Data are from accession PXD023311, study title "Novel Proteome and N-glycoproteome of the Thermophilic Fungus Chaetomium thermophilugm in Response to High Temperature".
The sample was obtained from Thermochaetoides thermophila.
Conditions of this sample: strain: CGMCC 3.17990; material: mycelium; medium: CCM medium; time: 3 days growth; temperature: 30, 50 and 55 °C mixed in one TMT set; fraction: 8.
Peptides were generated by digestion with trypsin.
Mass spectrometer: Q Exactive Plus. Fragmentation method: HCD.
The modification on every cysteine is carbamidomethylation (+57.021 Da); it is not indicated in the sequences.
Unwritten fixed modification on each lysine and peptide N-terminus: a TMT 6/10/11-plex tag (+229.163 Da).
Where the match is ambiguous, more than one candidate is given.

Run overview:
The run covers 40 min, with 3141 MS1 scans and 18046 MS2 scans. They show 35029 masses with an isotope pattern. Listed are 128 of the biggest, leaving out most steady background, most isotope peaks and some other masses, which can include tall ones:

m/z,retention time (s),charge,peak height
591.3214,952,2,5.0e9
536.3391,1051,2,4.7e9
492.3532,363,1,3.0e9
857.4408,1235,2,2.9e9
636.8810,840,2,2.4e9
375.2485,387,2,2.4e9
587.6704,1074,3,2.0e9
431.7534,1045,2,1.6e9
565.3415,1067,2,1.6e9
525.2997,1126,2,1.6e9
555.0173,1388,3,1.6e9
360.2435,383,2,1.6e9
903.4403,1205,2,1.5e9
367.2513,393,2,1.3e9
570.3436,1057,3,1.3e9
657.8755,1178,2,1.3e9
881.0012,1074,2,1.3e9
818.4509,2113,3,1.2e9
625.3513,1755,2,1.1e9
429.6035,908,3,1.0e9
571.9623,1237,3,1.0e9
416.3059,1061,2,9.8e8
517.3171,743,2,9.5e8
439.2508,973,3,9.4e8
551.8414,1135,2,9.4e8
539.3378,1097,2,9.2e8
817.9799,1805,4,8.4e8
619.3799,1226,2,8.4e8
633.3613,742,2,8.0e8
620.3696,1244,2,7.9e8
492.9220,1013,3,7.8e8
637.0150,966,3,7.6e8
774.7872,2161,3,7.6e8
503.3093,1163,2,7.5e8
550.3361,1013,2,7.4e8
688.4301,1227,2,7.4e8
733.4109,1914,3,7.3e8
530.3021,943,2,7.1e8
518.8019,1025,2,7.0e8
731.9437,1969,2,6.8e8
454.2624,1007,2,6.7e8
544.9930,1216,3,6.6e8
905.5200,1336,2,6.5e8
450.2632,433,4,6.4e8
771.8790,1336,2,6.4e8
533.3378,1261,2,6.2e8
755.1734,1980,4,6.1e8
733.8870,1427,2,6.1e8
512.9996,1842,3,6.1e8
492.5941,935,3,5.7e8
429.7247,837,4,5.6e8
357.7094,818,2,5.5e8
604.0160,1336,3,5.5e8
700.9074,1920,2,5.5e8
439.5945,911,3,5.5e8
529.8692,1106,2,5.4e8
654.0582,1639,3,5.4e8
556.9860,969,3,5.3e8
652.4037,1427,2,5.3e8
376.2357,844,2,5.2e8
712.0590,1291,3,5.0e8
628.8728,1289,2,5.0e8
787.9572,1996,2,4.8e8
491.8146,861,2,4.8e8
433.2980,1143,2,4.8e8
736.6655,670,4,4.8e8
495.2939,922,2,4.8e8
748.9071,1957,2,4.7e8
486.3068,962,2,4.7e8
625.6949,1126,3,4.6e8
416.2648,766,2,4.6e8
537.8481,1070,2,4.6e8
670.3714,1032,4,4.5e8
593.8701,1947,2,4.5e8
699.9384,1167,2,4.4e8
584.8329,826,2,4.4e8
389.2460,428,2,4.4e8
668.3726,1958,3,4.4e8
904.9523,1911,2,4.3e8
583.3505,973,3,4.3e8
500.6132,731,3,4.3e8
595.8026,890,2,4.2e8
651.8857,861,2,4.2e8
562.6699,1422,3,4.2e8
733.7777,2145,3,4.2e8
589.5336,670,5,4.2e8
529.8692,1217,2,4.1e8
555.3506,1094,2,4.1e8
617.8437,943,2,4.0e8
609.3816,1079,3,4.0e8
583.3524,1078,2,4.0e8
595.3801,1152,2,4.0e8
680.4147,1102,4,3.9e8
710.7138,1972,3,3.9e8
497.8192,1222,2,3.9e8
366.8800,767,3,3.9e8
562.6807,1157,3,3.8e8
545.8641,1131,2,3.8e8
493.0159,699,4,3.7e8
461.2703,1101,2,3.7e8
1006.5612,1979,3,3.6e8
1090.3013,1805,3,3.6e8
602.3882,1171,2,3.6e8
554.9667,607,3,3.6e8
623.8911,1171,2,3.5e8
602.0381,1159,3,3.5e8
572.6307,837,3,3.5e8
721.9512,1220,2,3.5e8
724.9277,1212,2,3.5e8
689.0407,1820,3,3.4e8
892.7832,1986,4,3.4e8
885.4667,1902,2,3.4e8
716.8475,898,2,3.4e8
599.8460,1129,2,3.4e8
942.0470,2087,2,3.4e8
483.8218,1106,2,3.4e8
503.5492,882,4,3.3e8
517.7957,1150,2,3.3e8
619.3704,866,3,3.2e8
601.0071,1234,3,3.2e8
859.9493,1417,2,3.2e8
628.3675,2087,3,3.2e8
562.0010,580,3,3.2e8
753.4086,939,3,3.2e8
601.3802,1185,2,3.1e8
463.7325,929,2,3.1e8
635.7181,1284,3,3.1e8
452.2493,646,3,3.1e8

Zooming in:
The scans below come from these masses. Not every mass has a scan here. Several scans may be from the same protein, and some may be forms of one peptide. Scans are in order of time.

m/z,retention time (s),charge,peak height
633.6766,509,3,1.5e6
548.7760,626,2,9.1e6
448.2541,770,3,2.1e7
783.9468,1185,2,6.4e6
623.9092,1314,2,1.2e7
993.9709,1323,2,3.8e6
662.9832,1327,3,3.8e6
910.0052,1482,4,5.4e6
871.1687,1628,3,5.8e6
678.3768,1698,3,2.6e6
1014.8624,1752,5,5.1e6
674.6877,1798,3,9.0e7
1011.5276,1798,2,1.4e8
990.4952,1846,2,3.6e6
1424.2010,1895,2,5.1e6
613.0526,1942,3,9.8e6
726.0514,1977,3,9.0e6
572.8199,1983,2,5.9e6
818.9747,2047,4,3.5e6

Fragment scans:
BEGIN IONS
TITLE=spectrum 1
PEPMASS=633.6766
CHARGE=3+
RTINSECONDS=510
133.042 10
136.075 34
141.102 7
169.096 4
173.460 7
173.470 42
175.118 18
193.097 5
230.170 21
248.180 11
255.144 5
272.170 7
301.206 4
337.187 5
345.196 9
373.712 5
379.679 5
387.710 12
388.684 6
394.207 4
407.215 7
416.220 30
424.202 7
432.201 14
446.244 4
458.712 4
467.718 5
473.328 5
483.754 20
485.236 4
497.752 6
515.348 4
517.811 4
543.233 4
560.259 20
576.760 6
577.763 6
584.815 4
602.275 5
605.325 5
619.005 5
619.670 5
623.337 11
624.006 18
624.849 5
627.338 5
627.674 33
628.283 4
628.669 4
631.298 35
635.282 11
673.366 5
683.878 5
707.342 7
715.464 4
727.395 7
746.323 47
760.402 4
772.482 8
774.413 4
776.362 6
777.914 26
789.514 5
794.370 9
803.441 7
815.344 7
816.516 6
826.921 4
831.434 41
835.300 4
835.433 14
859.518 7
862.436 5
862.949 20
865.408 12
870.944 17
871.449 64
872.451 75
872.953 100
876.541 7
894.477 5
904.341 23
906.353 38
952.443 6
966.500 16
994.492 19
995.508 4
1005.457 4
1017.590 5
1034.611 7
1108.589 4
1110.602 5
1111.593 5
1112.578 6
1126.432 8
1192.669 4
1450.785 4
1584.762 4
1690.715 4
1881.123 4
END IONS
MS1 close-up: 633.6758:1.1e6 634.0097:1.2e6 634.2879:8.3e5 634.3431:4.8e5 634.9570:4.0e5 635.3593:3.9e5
Possible peptides:
1. DTSSSSASASGSLKR (99%)
Explained peaks: precursor-H2O+++ = 627.674; y14++ = 777.914; cleaved tag = 230.170; b14++ = 862.949; y1+ = 175.118; b7+ = 865.408; b6+ = 794.370; b1+ = 345.196; y5-NH3+ = 772.482; b5+ = 707.342; y6-NH3+ = 859.518; y6+ = 876.541; y8+ = 1034.611; y13++ = 727.395; b6-H2O+ = 776.362; b8+ = 952.443; y8-NH3+ = 1017.590; y5+ = 789.514; y12++ = 683.878; y2-NH3+ = 515.348; y4-NH3+ = 715.464; b2+ = 446.244; y10+ = 1192.669; b9-H2O+ = 1005.457; y8++ = 517.811

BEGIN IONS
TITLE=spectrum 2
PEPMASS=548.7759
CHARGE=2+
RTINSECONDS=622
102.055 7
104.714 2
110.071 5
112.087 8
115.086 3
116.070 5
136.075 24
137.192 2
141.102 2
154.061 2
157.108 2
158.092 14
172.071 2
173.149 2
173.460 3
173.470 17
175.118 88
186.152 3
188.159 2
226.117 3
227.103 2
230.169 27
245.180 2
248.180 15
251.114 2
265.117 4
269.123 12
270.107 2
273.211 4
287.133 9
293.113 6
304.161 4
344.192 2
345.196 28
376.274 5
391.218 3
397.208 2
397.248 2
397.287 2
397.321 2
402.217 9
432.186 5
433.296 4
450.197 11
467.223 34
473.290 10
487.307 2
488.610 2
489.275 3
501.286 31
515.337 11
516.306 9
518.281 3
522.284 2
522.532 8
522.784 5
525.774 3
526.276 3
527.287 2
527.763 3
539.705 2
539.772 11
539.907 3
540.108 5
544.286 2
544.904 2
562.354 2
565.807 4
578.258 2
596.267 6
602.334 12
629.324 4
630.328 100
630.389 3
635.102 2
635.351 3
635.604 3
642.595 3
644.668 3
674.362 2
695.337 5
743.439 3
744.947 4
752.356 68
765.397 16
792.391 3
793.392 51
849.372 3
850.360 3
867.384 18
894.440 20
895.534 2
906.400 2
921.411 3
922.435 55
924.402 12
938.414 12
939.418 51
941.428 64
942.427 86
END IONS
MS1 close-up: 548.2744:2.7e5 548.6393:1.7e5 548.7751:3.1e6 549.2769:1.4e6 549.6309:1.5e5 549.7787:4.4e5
Possible peptides:
1. DGVEYER (99%)
Explained peaks: b4+ = 630.328; y1+ = 175.118; y6+ = 752.356; b6+ = 922.435; b5+ = 793.392; y3+ = 467.223; b3+ = 501.286; b1+ = 345.196; cleaved tag = 230.169; imm(Y) = 136.075; a6+ = 894.440; a5+ = 765.397; y1-NH3+ = 158.092; a4+ = 602.334; precursor-H2O++ = 539.772; y3-NH3+ = 450.197; a3+ = 473.290; b2+ = 402.217; y2-NH3+ = 287.133; imm(R-NH3) = 112.087; imm(E) = 102.055; EY internal = 293.113; y4+ = 596.267; y5+ = 695.337; EY-CO internal = 265.117; y2+ = 304.161; y1-H2O+ = 157.108; y4-H2O+ = 578.258

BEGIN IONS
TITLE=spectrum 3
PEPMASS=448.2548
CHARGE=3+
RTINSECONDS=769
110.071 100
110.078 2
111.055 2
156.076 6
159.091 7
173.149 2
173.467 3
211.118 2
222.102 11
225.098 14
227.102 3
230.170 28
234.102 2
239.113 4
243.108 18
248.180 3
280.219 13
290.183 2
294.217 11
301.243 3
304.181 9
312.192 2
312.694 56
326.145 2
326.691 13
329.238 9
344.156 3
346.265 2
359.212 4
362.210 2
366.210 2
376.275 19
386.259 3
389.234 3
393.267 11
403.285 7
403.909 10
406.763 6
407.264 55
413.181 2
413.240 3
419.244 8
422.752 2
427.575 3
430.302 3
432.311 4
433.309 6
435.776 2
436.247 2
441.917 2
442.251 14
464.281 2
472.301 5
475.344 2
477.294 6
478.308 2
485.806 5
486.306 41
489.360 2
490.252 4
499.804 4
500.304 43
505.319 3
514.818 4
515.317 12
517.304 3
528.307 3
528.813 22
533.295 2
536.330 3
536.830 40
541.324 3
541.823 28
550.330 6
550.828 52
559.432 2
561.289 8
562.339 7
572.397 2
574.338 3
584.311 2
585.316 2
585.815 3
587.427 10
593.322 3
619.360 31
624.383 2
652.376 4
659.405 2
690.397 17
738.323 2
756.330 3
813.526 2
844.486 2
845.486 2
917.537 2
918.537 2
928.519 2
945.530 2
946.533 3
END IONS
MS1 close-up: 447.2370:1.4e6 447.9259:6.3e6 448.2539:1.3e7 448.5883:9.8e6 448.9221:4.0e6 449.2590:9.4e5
Possible peptides:
1. KPEWTHS (95%)
Explained peaks: imm(H) = 110.071; b3++ = 407.264; b5++ = 550.828; b4++ = 500.304; b6++ = 619.360; cleaved tag = 230.170; b5-H2O++ = 541.823; y2+ = 243.108; precursor-H2O+++ = 442.251; y2-H2O+ = 225.098; b1++ = 294.217; b1+ = 587.427; imm(W) = 159.091; TH internal = 239.113; PE internal = 227.102; y6+ = 756.330; y3+ = 344.156; a1+ = 559.432; b3+ = 813.526; y3-H2O+ = 326.145; PEW internal = 413.181; y6-H2O+ = 738.323; TH-CO internal = 211.118

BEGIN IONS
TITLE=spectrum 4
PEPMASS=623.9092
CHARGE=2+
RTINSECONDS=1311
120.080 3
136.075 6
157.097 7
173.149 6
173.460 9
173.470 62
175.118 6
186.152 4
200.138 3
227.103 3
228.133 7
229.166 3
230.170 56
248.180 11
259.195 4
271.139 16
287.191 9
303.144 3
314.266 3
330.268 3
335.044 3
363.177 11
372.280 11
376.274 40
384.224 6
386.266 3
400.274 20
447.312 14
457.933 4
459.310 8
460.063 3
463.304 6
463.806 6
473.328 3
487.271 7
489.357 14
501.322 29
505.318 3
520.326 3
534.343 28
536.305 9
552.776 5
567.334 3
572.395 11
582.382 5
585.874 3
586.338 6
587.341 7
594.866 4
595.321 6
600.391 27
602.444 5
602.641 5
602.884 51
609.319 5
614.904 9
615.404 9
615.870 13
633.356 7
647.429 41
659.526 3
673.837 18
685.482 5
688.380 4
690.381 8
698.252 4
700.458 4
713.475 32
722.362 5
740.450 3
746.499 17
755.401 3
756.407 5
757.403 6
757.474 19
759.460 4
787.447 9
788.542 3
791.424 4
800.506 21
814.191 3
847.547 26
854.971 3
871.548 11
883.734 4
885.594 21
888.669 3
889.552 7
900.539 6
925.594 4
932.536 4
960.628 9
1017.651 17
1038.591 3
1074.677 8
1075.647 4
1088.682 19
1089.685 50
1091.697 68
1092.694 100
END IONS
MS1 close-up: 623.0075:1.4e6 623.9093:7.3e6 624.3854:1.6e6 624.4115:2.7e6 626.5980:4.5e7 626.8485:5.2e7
Possible peptides:
1. GLTVLSAK (99%)
Explained peaks: cleaved tag = 230.170; y4+ = 647.429; y1+ = 376.274; b5+ = 713.475; b3+ = 501.322; y3+ = 534.343; b4+ = 600.391; y6+ = 847.547; b6+ = 800.506; b2+ = 400.274; y5+ = 746.499; y2+ = 447.312; a2+ = 372.280; a4+ = 572.395; b7+ = 871.548; precursor-H2O++ M+1 = 615.404; y7+ = 960.628; precursor-H2O++ = 614.904; b1+ = 287.191; a5+ = 685.482; b4-H2O+ = 582.382; a1+ = 259.195; a3+ = 473.328

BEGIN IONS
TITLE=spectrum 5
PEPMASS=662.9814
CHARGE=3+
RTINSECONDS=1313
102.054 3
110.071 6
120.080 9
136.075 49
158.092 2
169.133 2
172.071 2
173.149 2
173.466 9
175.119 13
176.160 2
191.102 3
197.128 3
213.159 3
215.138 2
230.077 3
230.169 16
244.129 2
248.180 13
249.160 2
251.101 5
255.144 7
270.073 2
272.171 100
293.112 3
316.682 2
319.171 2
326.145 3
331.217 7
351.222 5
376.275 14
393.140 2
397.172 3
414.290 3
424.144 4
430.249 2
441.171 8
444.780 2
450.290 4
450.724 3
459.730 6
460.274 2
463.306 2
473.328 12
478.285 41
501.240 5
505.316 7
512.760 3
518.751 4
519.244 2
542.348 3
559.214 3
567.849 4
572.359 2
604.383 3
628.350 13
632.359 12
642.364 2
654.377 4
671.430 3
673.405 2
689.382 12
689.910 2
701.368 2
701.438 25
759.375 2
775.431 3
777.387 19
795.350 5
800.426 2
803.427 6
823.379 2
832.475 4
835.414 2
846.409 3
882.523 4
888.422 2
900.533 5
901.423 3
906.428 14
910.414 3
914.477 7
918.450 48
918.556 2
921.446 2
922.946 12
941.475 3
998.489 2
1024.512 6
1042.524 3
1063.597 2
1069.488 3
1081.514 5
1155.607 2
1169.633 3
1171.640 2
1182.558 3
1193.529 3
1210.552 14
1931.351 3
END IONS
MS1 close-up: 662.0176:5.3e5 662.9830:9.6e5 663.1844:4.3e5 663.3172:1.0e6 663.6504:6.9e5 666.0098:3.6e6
Possible peptides:
1. TFPGGNDYEIYNDPR (99%)
Explained peaks: y2+ = 272.171; imm(Y) = 136.075; b7+ = 918.450; b2+ = 478.285; y6+ = 777.387; cleaved tag = 230.169; y7+ = 906.428; b9+ = 1210.552; y1+ = 175.119; b4+ = 632.359; b5+ = 689.382; imm(F) = 120.080; PGGND internal = 441.171; b1+ = 331.217; y2-NH3+ = 255.144; b6+ = 803.427; y4+ = 501.240; b8+ = 1081.514; a2+ = 450.290; PGGN internal = 326.145; imm(E) = 102.054; YE internal = 293.112; b7-NH3+ = 901.423; a9+ = 1182.558; b9-NH3+ = 1193.529; y8+ = 1069.488; a6+ = 775.431; ND internal = 230.077; y6-H2O+ = 759.375; b2-H2O+ = 460.274; NDY internal = 393.140; y7-H2O+ = 888.422; GN internal = 172.071; y1-NH3+ = 158.092

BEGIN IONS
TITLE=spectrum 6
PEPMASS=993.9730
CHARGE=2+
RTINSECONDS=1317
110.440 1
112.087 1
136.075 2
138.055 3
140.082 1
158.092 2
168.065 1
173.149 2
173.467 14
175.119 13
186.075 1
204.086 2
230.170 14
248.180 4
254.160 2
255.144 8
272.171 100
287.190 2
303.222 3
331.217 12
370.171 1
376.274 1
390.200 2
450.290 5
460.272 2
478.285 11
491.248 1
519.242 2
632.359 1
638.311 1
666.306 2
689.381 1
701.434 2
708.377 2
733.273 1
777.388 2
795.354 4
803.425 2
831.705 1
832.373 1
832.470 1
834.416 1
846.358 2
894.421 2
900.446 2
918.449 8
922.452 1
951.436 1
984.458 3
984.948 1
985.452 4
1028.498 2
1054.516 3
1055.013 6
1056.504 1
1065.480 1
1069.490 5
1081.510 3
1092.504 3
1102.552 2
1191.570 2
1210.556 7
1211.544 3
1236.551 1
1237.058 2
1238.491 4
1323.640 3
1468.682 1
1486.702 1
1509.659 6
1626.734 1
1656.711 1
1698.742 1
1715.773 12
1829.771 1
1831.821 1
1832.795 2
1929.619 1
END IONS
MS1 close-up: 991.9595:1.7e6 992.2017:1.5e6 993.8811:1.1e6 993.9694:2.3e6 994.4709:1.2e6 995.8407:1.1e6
Same neutral mass as scan 5, at another charge and at about the same time. The peaks in common include scan 5's b6+, b7+, b8+, b9+, y1+, y2+, y6+ and y8+.
Possible peptides:
1. TFPGGNDYEIYNDPR (99%)
Explained peaks: y2+ = 272.171; cleaved tag = 230.170; y1+ = 175.119; b13+ = 1715.773; b1+ = 331.217; b2+ = 478.285; y2-NH3+ = 255.144; b7+ = 918.449; b9+ = 1210.556; y13+ = 1509.659; a2+ = 450.290; y8+ = 1069.490; precursor-NH3++ = 985.452; a1+ = 303.222; b10+ = 1323.640; b8+ = 1081.510; imm(Y) = 136.075; y6+ = 777.388; b2-H2O+ = 460.272; y2-H2O+ = 254.160; y1-NH3+ = 158.092; b6+ = 803.425; b7-H2O+ = 900.446; b11-H2O+ = 1468.682; y3-NH3+ = 370.171; b4+ = 632.359; b5+ = 689.381; imm(R-NH3) = 112.087; y14+ = 1656.711; b13-NH3+ = 1698.742; b11+ = 1486.702

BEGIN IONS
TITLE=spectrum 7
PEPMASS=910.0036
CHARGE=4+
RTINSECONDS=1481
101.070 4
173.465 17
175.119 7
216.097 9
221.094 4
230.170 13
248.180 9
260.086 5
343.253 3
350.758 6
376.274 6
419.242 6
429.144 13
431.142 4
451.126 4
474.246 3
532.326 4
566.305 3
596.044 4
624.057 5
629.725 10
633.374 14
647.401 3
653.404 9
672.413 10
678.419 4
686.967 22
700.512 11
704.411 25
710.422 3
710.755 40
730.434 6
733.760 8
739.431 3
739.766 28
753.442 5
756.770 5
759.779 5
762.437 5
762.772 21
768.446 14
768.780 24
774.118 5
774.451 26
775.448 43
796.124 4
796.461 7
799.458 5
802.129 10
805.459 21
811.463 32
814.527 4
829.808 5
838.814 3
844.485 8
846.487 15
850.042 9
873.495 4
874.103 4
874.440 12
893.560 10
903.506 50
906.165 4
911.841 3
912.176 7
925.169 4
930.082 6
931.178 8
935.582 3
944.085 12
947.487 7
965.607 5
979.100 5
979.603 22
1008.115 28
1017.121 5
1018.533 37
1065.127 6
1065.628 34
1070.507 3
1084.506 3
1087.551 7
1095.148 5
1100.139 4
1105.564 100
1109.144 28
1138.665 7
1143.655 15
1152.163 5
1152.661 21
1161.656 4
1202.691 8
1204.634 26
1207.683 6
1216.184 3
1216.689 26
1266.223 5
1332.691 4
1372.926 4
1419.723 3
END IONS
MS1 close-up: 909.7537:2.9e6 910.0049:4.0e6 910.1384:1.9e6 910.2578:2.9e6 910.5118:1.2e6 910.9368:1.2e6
Possible peptides:
1. LKPAFKPTGASTAGN[Deamidated]SSQVSDGAAATLLMR selected as M+1 (90%)
Explained peaks: y11+ = 1105.564; y9+ = 903.506; y7+ = 775.448; b15+++ = 710.755; y10+ = 1018.533; b15++ = 1065.628; b18+++ = 811.463; b16++ = 1109.144; b14++ = 1008.115; b16+++ = 739.766; b18++ = 1216.689; y12+ = 1204.634; y6+ = 704.411; b17+++ = 768.780; b13++ = 979.603; b6++ = 686.967; b17++ = 1152.661; b17-H2O++ = 1143.655; y8+ = 846.487; y5+ = 633.374; cleaved tag = 230.170; b12++ = 944.085; b2+ = 700.512; b14+++ = 672.413; b12+++ = 629.725; b11++ = 893.560; b13+++ = 653.404; SQ internal = 216.097; b10++ = 850.042; b19+++ = 844.485; y1+ = 175.119; b21+++ M+1 = 912.176; y11-H2O+ = 1087.551; b18-H2O++ = 1207.683; y3+ = 419.242; b2++ = 350.758; GN[Deamidated]S internal = 260.086; b19++ = 1266.223; y4+ = 532.326; b20+++ = 873.495; imm(Q) = 101.070; b11+++ = 596.044; b9++ = 814.527; b6+ = 1372.926; y13+ = 1332.691; b16-H2O++ = 1100.139; y14+ = 1419.723; b21+++ = 911.841; b1+ = 343.253

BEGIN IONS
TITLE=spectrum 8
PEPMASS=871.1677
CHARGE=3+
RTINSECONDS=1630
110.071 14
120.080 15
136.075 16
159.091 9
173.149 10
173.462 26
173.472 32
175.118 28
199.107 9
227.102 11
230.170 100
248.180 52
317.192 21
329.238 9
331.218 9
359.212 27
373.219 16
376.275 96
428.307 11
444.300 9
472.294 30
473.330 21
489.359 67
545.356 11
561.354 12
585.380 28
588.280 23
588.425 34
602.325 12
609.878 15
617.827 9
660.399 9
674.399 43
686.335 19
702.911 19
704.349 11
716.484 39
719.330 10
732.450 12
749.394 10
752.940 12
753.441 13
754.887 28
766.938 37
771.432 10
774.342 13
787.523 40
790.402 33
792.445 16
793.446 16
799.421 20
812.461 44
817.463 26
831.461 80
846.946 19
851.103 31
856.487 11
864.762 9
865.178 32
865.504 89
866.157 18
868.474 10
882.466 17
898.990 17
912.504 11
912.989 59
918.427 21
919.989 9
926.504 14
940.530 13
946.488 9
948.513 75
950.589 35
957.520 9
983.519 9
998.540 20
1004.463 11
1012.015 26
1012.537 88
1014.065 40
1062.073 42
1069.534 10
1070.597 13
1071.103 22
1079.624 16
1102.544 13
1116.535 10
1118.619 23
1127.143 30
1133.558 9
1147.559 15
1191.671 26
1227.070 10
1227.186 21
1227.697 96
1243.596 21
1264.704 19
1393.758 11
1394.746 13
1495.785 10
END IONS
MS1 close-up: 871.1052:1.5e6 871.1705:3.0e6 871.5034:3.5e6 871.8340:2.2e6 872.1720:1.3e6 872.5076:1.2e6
Possible peptides:
1. ELIFKEEGQEYAQVIK (99%)
Explained peaks: cleaved tag = 230.170; y1+ = 376.275; precursor-NH3+++ = 865.504; b13++ = 1012.537; b10++ = 831.461; b12++ = 948.513; y2+ = 489.359; b11++ = 912.989; b7++ = 674.399; b14++ = 1062.073; y13++ = 1014.065; y5+ = 787.523; y4+ = 716.484; b9++ = 766.938; y6+ = 950.589; y3+ = 588.425; y15++ = 1127.143; b2+ = 472.294; b3+ = 585.380; b1+ = 359.212; b15++ = 1118.619; y14++ M+1 = 1071.103; y9+ = 1264.704; b8++ = 702.911; y7+ = 1079.624; imm(Y) = 136.075; imm(F) = 120.080; b6++ = 609.878; y12++ = 940.530; y14++ = 1070.597; b4+ = 732.450; y10+ = 1393.758; b5++ = 545.356; a2+ = 444.300; a1+ = 331.218

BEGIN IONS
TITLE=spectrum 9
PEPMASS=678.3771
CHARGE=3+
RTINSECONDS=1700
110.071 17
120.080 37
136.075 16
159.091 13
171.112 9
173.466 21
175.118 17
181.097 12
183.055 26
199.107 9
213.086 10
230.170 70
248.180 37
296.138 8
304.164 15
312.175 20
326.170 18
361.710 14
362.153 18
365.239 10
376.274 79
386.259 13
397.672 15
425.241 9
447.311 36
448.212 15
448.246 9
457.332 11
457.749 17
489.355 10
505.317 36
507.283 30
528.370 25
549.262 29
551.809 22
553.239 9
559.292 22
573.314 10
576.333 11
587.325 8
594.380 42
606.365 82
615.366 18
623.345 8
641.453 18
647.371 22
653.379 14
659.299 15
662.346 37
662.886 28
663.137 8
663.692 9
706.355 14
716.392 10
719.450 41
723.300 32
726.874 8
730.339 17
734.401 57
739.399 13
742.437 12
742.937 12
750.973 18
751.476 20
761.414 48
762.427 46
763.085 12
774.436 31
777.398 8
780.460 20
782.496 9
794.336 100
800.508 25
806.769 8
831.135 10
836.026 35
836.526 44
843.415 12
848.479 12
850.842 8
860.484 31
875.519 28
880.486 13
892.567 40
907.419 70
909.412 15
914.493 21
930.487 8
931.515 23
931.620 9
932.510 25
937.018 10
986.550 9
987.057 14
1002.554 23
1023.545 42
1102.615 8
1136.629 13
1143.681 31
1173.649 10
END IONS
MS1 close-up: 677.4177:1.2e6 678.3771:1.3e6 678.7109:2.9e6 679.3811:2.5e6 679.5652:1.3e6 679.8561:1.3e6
Possible peptides:
1. AFQASPTVAAVVLTGSER (99%)
Explained peaks: cleaved tag = 230.170; b5+ = 734.401; y7+ = 761.414; y6+ = 662.346; imm(F) = 120.080; y8+ = 860.484; y5+ = 549.262; b7+ = 932.510; y10+ = 1002.554; y9+ = 931.515; b4+ = 647.371; b7-H2O+ = 914.493; y9-NH3++ = 457.749; y1+ = 175.118; y4+ = 448.212; y2+ = 304.164; b3+ = 576.333; b10+ = 1173.649; b5-H2O+ = 716.392; b9+ = 1102.615

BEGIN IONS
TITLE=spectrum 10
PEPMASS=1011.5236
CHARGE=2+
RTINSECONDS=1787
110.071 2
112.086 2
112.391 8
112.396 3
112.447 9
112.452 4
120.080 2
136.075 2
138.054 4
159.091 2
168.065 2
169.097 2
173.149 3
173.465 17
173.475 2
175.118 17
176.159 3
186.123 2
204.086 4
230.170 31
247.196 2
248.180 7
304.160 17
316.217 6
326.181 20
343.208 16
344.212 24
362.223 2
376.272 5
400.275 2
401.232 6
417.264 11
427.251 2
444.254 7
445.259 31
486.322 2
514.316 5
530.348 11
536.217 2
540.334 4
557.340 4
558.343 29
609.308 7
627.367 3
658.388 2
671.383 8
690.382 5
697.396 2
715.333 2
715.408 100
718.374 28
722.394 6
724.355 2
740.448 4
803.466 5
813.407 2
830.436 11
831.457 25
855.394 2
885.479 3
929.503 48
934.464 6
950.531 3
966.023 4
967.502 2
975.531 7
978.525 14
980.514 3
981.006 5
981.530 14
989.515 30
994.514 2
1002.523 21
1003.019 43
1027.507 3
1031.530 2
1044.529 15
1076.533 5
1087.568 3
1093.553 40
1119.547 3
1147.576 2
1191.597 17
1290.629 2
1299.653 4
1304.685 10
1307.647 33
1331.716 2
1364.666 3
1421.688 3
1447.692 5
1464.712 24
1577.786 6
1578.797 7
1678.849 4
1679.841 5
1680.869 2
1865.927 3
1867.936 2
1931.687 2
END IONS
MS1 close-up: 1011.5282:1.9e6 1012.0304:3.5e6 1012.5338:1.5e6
Possible peptides:
1. NTICLFDVDGTLTPAR (99%)
Explained peaks: y7+ = 715.408; y9+ = 929.503; precursor-NH3++ = 1003.019; b7+ = 1093.553; b9+ = 1307.647; cleaved tag = 230.170; b2+ = 445.259; b3+ = 558.343; b4+ = 718.374; b5+ = 831.457; y13+ = 1464.712; b1+ = 344.212; precursor-H2O++ = 1002.523; y3-NH3+ = 326.181; y1+ = 175.118; y11+ = 1191.597; y3+ = 343.208; y10+ = 1044.529; b6+ = 978.525; a3+ = 530.348; a2+ = 417.264; y8+ = 830.436; y12+ = 1304.685; b12+ = 1578.797; y4+ = 444.254; y14+ = 1577.786; a1+ = 316.217; b13+ = 1679.841; b11-H2O+ = 1447.692; b7-NH3+ = 1076.533; a5+ = 803.466; a4+ = 690.382; b3-H2O+ = 540.334; y15+ = 1678.849; y5+ = 557.340; y10-NH3+ = 1027.507; b10+ = 1364.666; a6+ = 950.531; y8-NH3+ = 813.407; imm(F) = 120.080; b2-H2O+ = 427.251; b9-NH3+ = 1290.629; imm(R-NH3) = 112.086; PA internal = 169.097; y7-H2O+ = 697.396; y6+ = 658.388; CLFD internal = 536.217

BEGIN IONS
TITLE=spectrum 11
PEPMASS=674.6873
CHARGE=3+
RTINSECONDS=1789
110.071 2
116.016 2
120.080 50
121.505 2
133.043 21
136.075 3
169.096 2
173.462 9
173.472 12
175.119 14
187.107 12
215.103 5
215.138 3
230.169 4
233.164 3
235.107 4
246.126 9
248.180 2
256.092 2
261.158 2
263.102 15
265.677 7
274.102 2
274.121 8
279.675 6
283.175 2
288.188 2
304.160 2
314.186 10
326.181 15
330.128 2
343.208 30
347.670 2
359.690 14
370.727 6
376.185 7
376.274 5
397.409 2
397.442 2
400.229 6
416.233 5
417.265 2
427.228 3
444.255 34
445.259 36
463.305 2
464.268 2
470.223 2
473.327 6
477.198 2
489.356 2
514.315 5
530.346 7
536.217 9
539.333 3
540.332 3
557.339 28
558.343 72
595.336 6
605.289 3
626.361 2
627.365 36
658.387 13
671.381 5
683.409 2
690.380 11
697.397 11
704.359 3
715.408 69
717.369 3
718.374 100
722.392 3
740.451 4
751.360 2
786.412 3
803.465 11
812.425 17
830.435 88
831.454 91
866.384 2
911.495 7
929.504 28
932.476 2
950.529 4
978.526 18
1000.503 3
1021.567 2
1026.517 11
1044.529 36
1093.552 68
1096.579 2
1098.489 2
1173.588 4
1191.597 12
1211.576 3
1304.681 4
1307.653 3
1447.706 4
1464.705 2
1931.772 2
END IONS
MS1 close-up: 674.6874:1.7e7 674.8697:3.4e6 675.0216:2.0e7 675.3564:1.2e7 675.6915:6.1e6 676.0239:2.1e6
Same neutral mass as scan 10, in a different charge state and at about the same time. The peaks in common include that scan's y6+, y7+, y8+, y9+, y10+, y11+, y12+ and y13+.
Possible peptides:
1. NTICLFDVDGTLTPAR (99%)
Explained peaks: b4+ = 718.374; b5+ = 831.454; y8+ = 830.435; b3+ = 558.343; y7+ = 715.408; b7+ = 1093.552; imm(F) = 120.080; b2+ = 445.259; y10+ = 1044.529; y4+ = 444.255; y3+ = 343.208; y5+ = 557.339; y9+ = 929.504; imm(C(cam)) = 133.043; b6+ = 978.526; y8-H2O+ = 812.425; y3-NH3+ = 326.181; FD internal = 263.102; y1+ = 175.119; y6+ = 658.387; y11+ = 1191.597; DV-CO internal = 187.107; y7-H2O+ = 697.397; a5+ = 803.465; y10-H2O+ = 1026.517; a4+ = 690.380; IC-CO internal = 246.126; CLFD internal = 536.217; IC internal = 274.121; LFD internal = 376.185; y9-H2O+ = 911.495; a3+ = 530.346; DV internal = 215.103; b11-H2O+ = 1447.706; a6+ = 950.529; cleaved tag = 230.169; y11-H2O+ = 1173.588; y12+ = 1304.681; FD-CO internal = 235.107; b3-H2O+ = 540.332; y4-NH3+ = 427.228; LF-CO internal = 233.164; b9+ = 1307.653; y5-H2O+ = 539.333; TI internal = 215.138; FDVD internal = 477.198; PA internal = 169.096; LF internal = 261.158; DVD internal = 330.128; DGT-H2O internal = 256.092; a2+ = 417.265; y13+ = 1464.705; DGT internal = 274.102

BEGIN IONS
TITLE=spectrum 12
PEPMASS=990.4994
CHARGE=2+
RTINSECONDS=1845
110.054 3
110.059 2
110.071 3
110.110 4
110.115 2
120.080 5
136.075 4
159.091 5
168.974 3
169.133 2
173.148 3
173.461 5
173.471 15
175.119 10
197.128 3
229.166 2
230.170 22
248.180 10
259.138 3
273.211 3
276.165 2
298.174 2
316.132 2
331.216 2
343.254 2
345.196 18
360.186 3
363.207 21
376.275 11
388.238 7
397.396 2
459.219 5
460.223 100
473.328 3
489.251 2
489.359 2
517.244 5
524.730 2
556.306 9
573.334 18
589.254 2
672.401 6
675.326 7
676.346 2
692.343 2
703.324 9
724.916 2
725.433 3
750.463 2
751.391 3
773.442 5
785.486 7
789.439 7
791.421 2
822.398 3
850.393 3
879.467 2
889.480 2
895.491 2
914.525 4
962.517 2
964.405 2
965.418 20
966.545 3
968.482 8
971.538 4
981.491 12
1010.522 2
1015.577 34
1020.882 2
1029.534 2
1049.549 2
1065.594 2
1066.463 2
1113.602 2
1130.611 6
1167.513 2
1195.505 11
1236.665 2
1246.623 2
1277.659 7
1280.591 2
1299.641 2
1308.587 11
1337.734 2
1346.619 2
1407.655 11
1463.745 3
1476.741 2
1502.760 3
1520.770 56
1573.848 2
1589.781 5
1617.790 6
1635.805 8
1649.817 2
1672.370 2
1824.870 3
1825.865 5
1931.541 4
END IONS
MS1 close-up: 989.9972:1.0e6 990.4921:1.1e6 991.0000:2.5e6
Possible peptides:
1. DN[Deamidated]GWFDTEIVPVTTR (99%)
Explained peaks: b2+ = 460.223; y13+ = 1520.770; y9+ = 1015.577; cleaved tag = 230.170; b6+ = 965.418; b1+ = 345.196; y5+ = 573.334; precursor-H2O++ = 981.491; b9+ = 1308.587; b8+ = 1195.505; b10+ = 1407.655; y1+ = 175.119; y5-NH3+ = 556.306; b4+ = 703.324; y14+ = 1635.805; y11+ = 1277.659; y7+ = 785.486; a4+ = 675.326; y10+ = 1130.611; y6+ = 672.401; y14-H2O+ = 1617.790; imm(W) = 159.091; imm(F) = 120.080; b3+ = 517.244; y8+ = 914.525; a5+ = 822.398; y12+ = 1463.745; y13-H2O+ = 1502.760; b5+ = 850.393; y3-NH3+ = 360.186; VP internal = 197.128; y2-NH3+ = 259.138; b7+ = 1066.463; VP-CO internal = 169.133; y2+ = 276.165; a3+ = 489.251; a8+ = 1167.513; a9+ = 1280.591; PVT internal = 298.174

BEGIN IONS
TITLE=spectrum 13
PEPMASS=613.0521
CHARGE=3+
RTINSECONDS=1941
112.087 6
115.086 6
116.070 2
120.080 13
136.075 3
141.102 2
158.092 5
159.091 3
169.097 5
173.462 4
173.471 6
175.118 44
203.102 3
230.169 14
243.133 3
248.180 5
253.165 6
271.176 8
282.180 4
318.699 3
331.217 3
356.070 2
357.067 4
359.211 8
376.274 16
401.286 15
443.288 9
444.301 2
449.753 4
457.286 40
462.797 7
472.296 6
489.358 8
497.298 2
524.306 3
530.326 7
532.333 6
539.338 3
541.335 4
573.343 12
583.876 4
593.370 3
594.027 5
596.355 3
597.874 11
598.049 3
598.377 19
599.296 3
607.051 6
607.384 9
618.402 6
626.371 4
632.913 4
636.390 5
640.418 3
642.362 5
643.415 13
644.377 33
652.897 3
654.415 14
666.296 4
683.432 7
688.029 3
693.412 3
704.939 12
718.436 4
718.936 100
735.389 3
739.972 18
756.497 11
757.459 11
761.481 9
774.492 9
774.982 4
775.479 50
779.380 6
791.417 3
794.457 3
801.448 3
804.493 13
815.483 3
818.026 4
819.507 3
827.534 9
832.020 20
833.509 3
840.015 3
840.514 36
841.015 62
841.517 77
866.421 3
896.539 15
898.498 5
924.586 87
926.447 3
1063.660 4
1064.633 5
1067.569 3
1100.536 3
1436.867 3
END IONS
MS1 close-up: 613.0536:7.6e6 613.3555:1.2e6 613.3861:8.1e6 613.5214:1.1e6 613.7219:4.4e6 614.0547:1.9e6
Possible peptides:
1. ELTALRPAILEIIR (99%)
Explained peaks: b11++ = 718.936; y8+ = 924.586; b12++ = 775.479; y1+ = 175.118; b6++ = 457.286; b4+ = 644.377; b13++ = 832.020; y13++ = 739.972; y3+ = 401.286; b6-NH3+ = 896.539; b10++ = 654.415; cleaved tag = 230.169; y5+ = 643.415; b3+ = 573.343; b5+ = 757.459; b9++ = 597.874; y6+ = 756.497; precursor-H2O+++ M+1 = 607.384; y7+ = 827.534; y2-NH3+ = 271.176; b1+ = 359.211; y8++ = 462.797; y12++ = 683.432; y4+ = 530.326; imm(R-NH3) = 112.087; precursor-H2O+++ = 607.051; b2+ = 472.296; y1-NH3+ = 158.092; PA internal = 169.097; b8-NH3+ = 1064.633; b4-H2O+ = 626.371; b8++ = 541.335; PAI internal = 282.180; y11++ = 632.913; b11+ = 1436.867; LE internal = 243.133; PAILE internal = 524.306; a1+ = 331.217; PA-CO internal = 141.102; a2+ = 444.301; b7-NH3++ = 497.298

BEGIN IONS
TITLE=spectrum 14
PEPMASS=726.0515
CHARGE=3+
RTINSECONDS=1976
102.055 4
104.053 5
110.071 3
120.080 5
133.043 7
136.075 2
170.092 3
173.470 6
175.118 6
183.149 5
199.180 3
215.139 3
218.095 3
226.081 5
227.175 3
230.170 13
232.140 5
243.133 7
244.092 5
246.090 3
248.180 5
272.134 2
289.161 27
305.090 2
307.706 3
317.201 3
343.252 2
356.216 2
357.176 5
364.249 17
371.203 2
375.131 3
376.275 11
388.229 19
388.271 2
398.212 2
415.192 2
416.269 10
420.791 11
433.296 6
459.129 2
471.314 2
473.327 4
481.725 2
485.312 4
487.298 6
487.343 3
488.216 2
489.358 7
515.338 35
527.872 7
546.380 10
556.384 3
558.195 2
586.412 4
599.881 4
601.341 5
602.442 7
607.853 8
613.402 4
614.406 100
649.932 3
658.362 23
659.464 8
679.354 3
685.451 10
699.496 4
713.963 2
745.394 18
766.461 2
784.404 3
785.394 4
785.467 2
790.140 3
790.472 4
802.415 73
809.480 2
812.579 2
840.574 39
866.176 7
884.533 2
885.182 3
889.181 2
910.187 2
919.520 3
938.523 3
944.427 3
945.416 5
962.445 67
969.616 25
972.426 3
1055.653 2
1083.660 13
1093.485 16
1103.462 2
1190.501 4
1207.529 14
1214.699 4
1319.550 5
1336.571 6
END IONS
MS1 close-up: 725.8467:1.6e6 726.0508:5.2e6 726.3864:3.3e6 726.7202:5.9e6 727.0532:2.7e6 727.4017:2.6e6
Possible peptides:
1. SVVVLLENMCGSGNVVGGR (99%)
Explained peaks: b4+ = 614.406; y9+ = 802.415; y10+ = 962.445; b6+ = 840.574; b3+ = 515.338; y3+ = 289.161; b7+ = 969.616; y7+ = 658.362; y4+ = 388.229; y8+ = 745.394; y11+ = 1093.485; y12+ = 1207.529; b8+ = 1083.660; cleaved tag = 230.170; b2+ = 416.269; LE internal = 243.133; imm(C(cam)) = 133.043; y1+ = 175.118; y5+ = 487.298; y13+ = 1336.571; y6+ = 601.341; imm(M) = 104.053; EN internal = 244.092; y10-NH3+ = 945.416; LEN internal = 357.176; EN-H2O internal = 226.081; y2+ = 232.140; y13-NH3+ = 1319.550; b9+ = 1214.699; y12-NH3+ = 1190.501; y9-NH3+ = 785.394; a4+ = 586.412; imm(E) = 102.055; LL-CO internal = 199.180; LL internal = 227.175; ENM internal = 375.131; y9-H2O+ = 784.404; b1+ = 317.201; NM internal = 246.090; a3+ = 487.343; NM-CO internal = 218.095; y10-H2O+ = 944.427; LE-CO internal = 215.139; y3-NH3+ = 272.134; LENM internal = 488.216; y4-NH3+ = 371.203; CGS internal = 305.090; a6+ = 812.579; LLE internal = 356.216; y10++ = 481.725; a2+ = 388.271

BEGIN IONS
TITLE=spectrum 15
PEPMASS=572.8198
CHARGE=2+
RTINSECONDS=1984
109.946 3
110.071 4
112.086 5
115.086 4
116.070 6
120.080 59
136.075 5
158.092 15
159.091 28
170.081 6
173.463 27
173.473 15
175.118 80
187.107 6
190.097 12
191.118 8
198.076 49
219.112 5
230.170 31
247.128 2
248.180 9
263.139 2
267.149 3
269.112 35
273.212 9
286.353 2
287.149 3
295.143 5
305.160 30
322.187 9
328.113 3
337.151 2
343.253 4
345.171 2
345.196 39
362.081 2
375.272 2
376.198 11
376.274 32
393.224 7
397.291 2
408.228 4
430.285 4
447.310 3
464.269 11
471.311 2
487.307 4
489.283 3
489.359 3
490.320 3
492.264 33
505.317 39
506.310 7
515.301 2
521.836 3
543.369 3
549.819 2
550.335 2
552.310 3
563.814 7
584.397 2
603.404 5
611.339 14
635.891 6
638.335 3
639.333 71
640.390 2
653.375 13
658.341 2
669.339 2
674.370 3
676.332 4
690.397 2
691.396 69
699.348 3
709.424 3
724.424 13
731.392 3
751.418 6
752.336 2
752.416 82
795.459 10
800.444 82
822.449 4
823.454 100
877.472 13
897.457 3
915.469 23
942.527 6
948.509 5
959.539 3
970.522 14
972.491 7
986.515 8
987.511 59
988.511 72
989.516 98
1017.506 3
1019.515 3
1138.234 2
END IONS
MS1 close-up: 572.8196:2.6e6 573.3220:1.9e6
Possible peptides:
1. DFFLAFR (99%)
Explained peaks: b5+ = 823.454; b4+ = 752.416; y6+ = 800.444; y1+ = 175.118; b3+ = 639.333; imm(F) = 120.080; b1+ = 345.196; b2+ = 492.264; cleaved tag = 230.170; y2-NH3+ = 305.160; y1-NH3+ = 158.092; b6+ = 970.522; a3+ = 611.339; y5+ = 653.375; a4+ = 724.424; y3-NH3+ = 376.198; a2+ = 464.269; a5+ = 795.459; y2+ = 322.187; AF-CO internal = 191.118; y3+ = 393.224; precursor-H2O++ = 563.814; y4+ = 506.310; a6+ = 942.527; FF internal = 295.143; imm(R-NH3) = 112.086; AF internal = 219.112; FFL internal = 408.228; FF-CO internal = 267.149; y4-NH3+ = 489.283

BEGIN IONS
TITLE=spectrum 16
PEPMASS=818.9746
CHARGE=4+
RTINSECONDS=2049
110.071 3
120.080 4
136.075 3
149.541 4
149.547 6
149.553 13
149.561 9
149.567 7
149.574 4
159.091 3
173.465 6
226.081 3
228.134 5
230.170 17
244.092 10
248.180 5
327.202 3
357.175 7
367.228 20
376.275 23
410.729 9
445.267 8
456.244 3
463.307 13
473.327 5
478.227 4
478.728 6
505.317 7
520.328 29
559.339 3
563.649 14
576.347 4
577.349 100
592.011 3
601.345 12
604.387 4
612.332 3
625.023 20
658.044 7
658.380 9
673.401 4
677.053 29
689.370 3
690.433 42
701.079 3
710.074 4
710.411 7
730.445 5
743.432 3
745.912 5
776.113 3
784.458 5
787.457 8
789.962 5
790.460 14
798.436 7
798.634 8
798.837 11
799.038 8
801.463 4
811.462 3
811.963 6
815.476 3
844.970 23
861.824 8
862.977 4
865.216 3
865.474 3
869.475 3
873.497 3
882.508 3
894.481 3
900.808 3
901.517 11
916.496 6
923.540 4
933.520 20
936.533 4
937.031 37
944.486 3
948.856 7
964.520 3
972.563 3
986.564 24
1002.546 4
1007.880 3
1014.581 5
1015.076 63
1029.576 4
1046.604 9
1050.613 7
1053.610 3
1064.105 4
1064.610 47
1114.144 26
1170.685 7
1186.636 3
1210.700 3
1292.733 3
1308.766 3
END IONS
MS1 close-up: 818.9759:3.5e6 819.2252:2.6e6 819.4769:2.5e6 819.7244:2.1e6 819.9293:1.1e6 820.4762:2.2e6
Possible peptides:
1. HPQLDPAKIDDIAVGVVLNELGGSK (99%)
Explained peaks: y4+ = 577.349; b15++ = 1015.076; b16++ = 1064.610; y5+ = 690.433; b13++ = 937.031; y3+ = 520.328; b15+++ = 677.053; b17++ = 1114.144; b14++ = 986.564; b11++ = 844.970; y1+ = 376.275; b1+ = 367.228; b13+++ = 625.023; y7+ = 933.520; cleaved tag = 230.170; b11+++ = 563.649; y2+ = 463.307; b12+++ = 601.345; b12++ = 901.517; NE internal = 244.092; b14+++ M+1 = 658.380; y8+ = 1046.604; b5++ = 410.729; b20+++ = 861.824; b10++ = 787.457; QLD internal = 357.175; b16+++ M+1 = 710.411; b14+++ = 658.044; b18++ = 1170.685; y7-NH3+ = 916.496; LN internal = 228.134; y14-NH3++ = 784.458; y8-NH3+ = 1029.576; b16+++ = 710.074; b8++ = 673.401; y6-H2O+ = 801.463; NE-H2O internal = 226.081; VLN internal = 327.202; VLNE internal = 456.244; imm(H) = 110.071; y4-H2O+ = 559.339

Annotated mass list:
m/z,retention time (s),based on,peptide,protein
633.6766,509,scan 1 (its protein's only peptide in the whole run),DTSSSSASASGSLKR,Uncharacterized protein (G0S2N1) (rests on one peptide)
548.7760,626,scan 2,DGVEYER,"Probable enoyl-CoA hydratase, mitochondrial (G0SFG9)"
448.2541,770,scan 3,KPEWTHS,"Probable enoyl-CoA hydratase, mitochondrial (G0SFG9)"
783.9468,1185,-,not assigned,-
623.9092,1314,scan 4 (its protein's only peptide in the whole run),GLTVLSAK,choline-phosphate cytidylyltransferase (G0S9I0) (rests on one peptide)
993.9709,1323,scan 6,TFPGGNDYEIYNDPR,Phosphomannomutase (G0SBJ8)
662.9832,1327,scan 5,TFPGGNDYEIYNDPR,Phosphomannomutase (G0SBJ8)
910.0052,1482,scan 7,LKPAFKPTGASTAGN[Deamidated]SSQVSDGAAATLLMR selected as M+1,acetyl-CoA C-acyltransferase (G0S994)
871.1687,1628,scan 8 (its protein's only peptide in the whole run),ELIFKEEGQEYAQVIK,Eukaryotic translation initiation factor 1A (G0S174) (rests on one peptide)
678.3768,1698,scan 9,AFQASPTVAAVVLTGSER,"Probable enoyl-CoA hydratase, mitochondrial (G0SFG9)"
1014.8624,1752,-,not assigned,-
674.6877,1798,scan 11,NTICLFDVDGTLTPAR,Phosphomannomutase (G0SBJ8)
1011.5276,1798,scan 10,NTICLFDVDGTLTPAR,Phosphomannomutase (G0SBJ8)
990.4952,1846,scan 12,DN[Deamidated]GWFDTEIVPVTTR,acetyl-CoA C-acyltransferase (G0S994)
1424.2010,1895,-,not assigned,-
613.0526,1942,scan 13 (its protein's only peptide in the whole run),ELTALRPAILEIIR,Uncharacterized protein (G0S8R5) (rests on one peptide)
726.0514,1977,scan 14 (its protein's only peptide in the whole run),SVVVLLENMCGSGNVVGGR,Apurinic-apyrimidinic endonuclease 1 (G0SGR4) (rests on one peptide)
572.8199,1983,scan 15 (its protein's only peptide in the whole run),DFFLAFR,J domain-containing protein (G0SF21) (rests on one peptide)
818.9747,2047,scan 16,HPQLDPAKIDDIAVGVVLNELGGSK,acetyl-CoA C-acyltransferase (G0S994)

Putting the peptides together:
- Scans 2, 3 and 9: 3 peptides of Probable enoyl-CoA hydratase, mitochondrial (CTHT_0070770, G0SFG9, Chaetomium thermophilum). These scans cover residues 75-92, 256-262 and 286-292 of its 292 residues.
- Scans 5, 6, 10 and 11: 2 peptides of Phosphomannomutase (CTHT_0053830, G0SBJ8, Chaetomium thermophilum). These scans cover residues 15-30 and 230-244 of its 266 residues.
- Scans 7, 12 and 16: 3 peptides of acetyl-CoA C-acyltransferase (CTHT_0045020, G0S994, Chaetomium thermophilum). These scans cover residues 57-81, 201-215 and 252-281 of its 419 residues.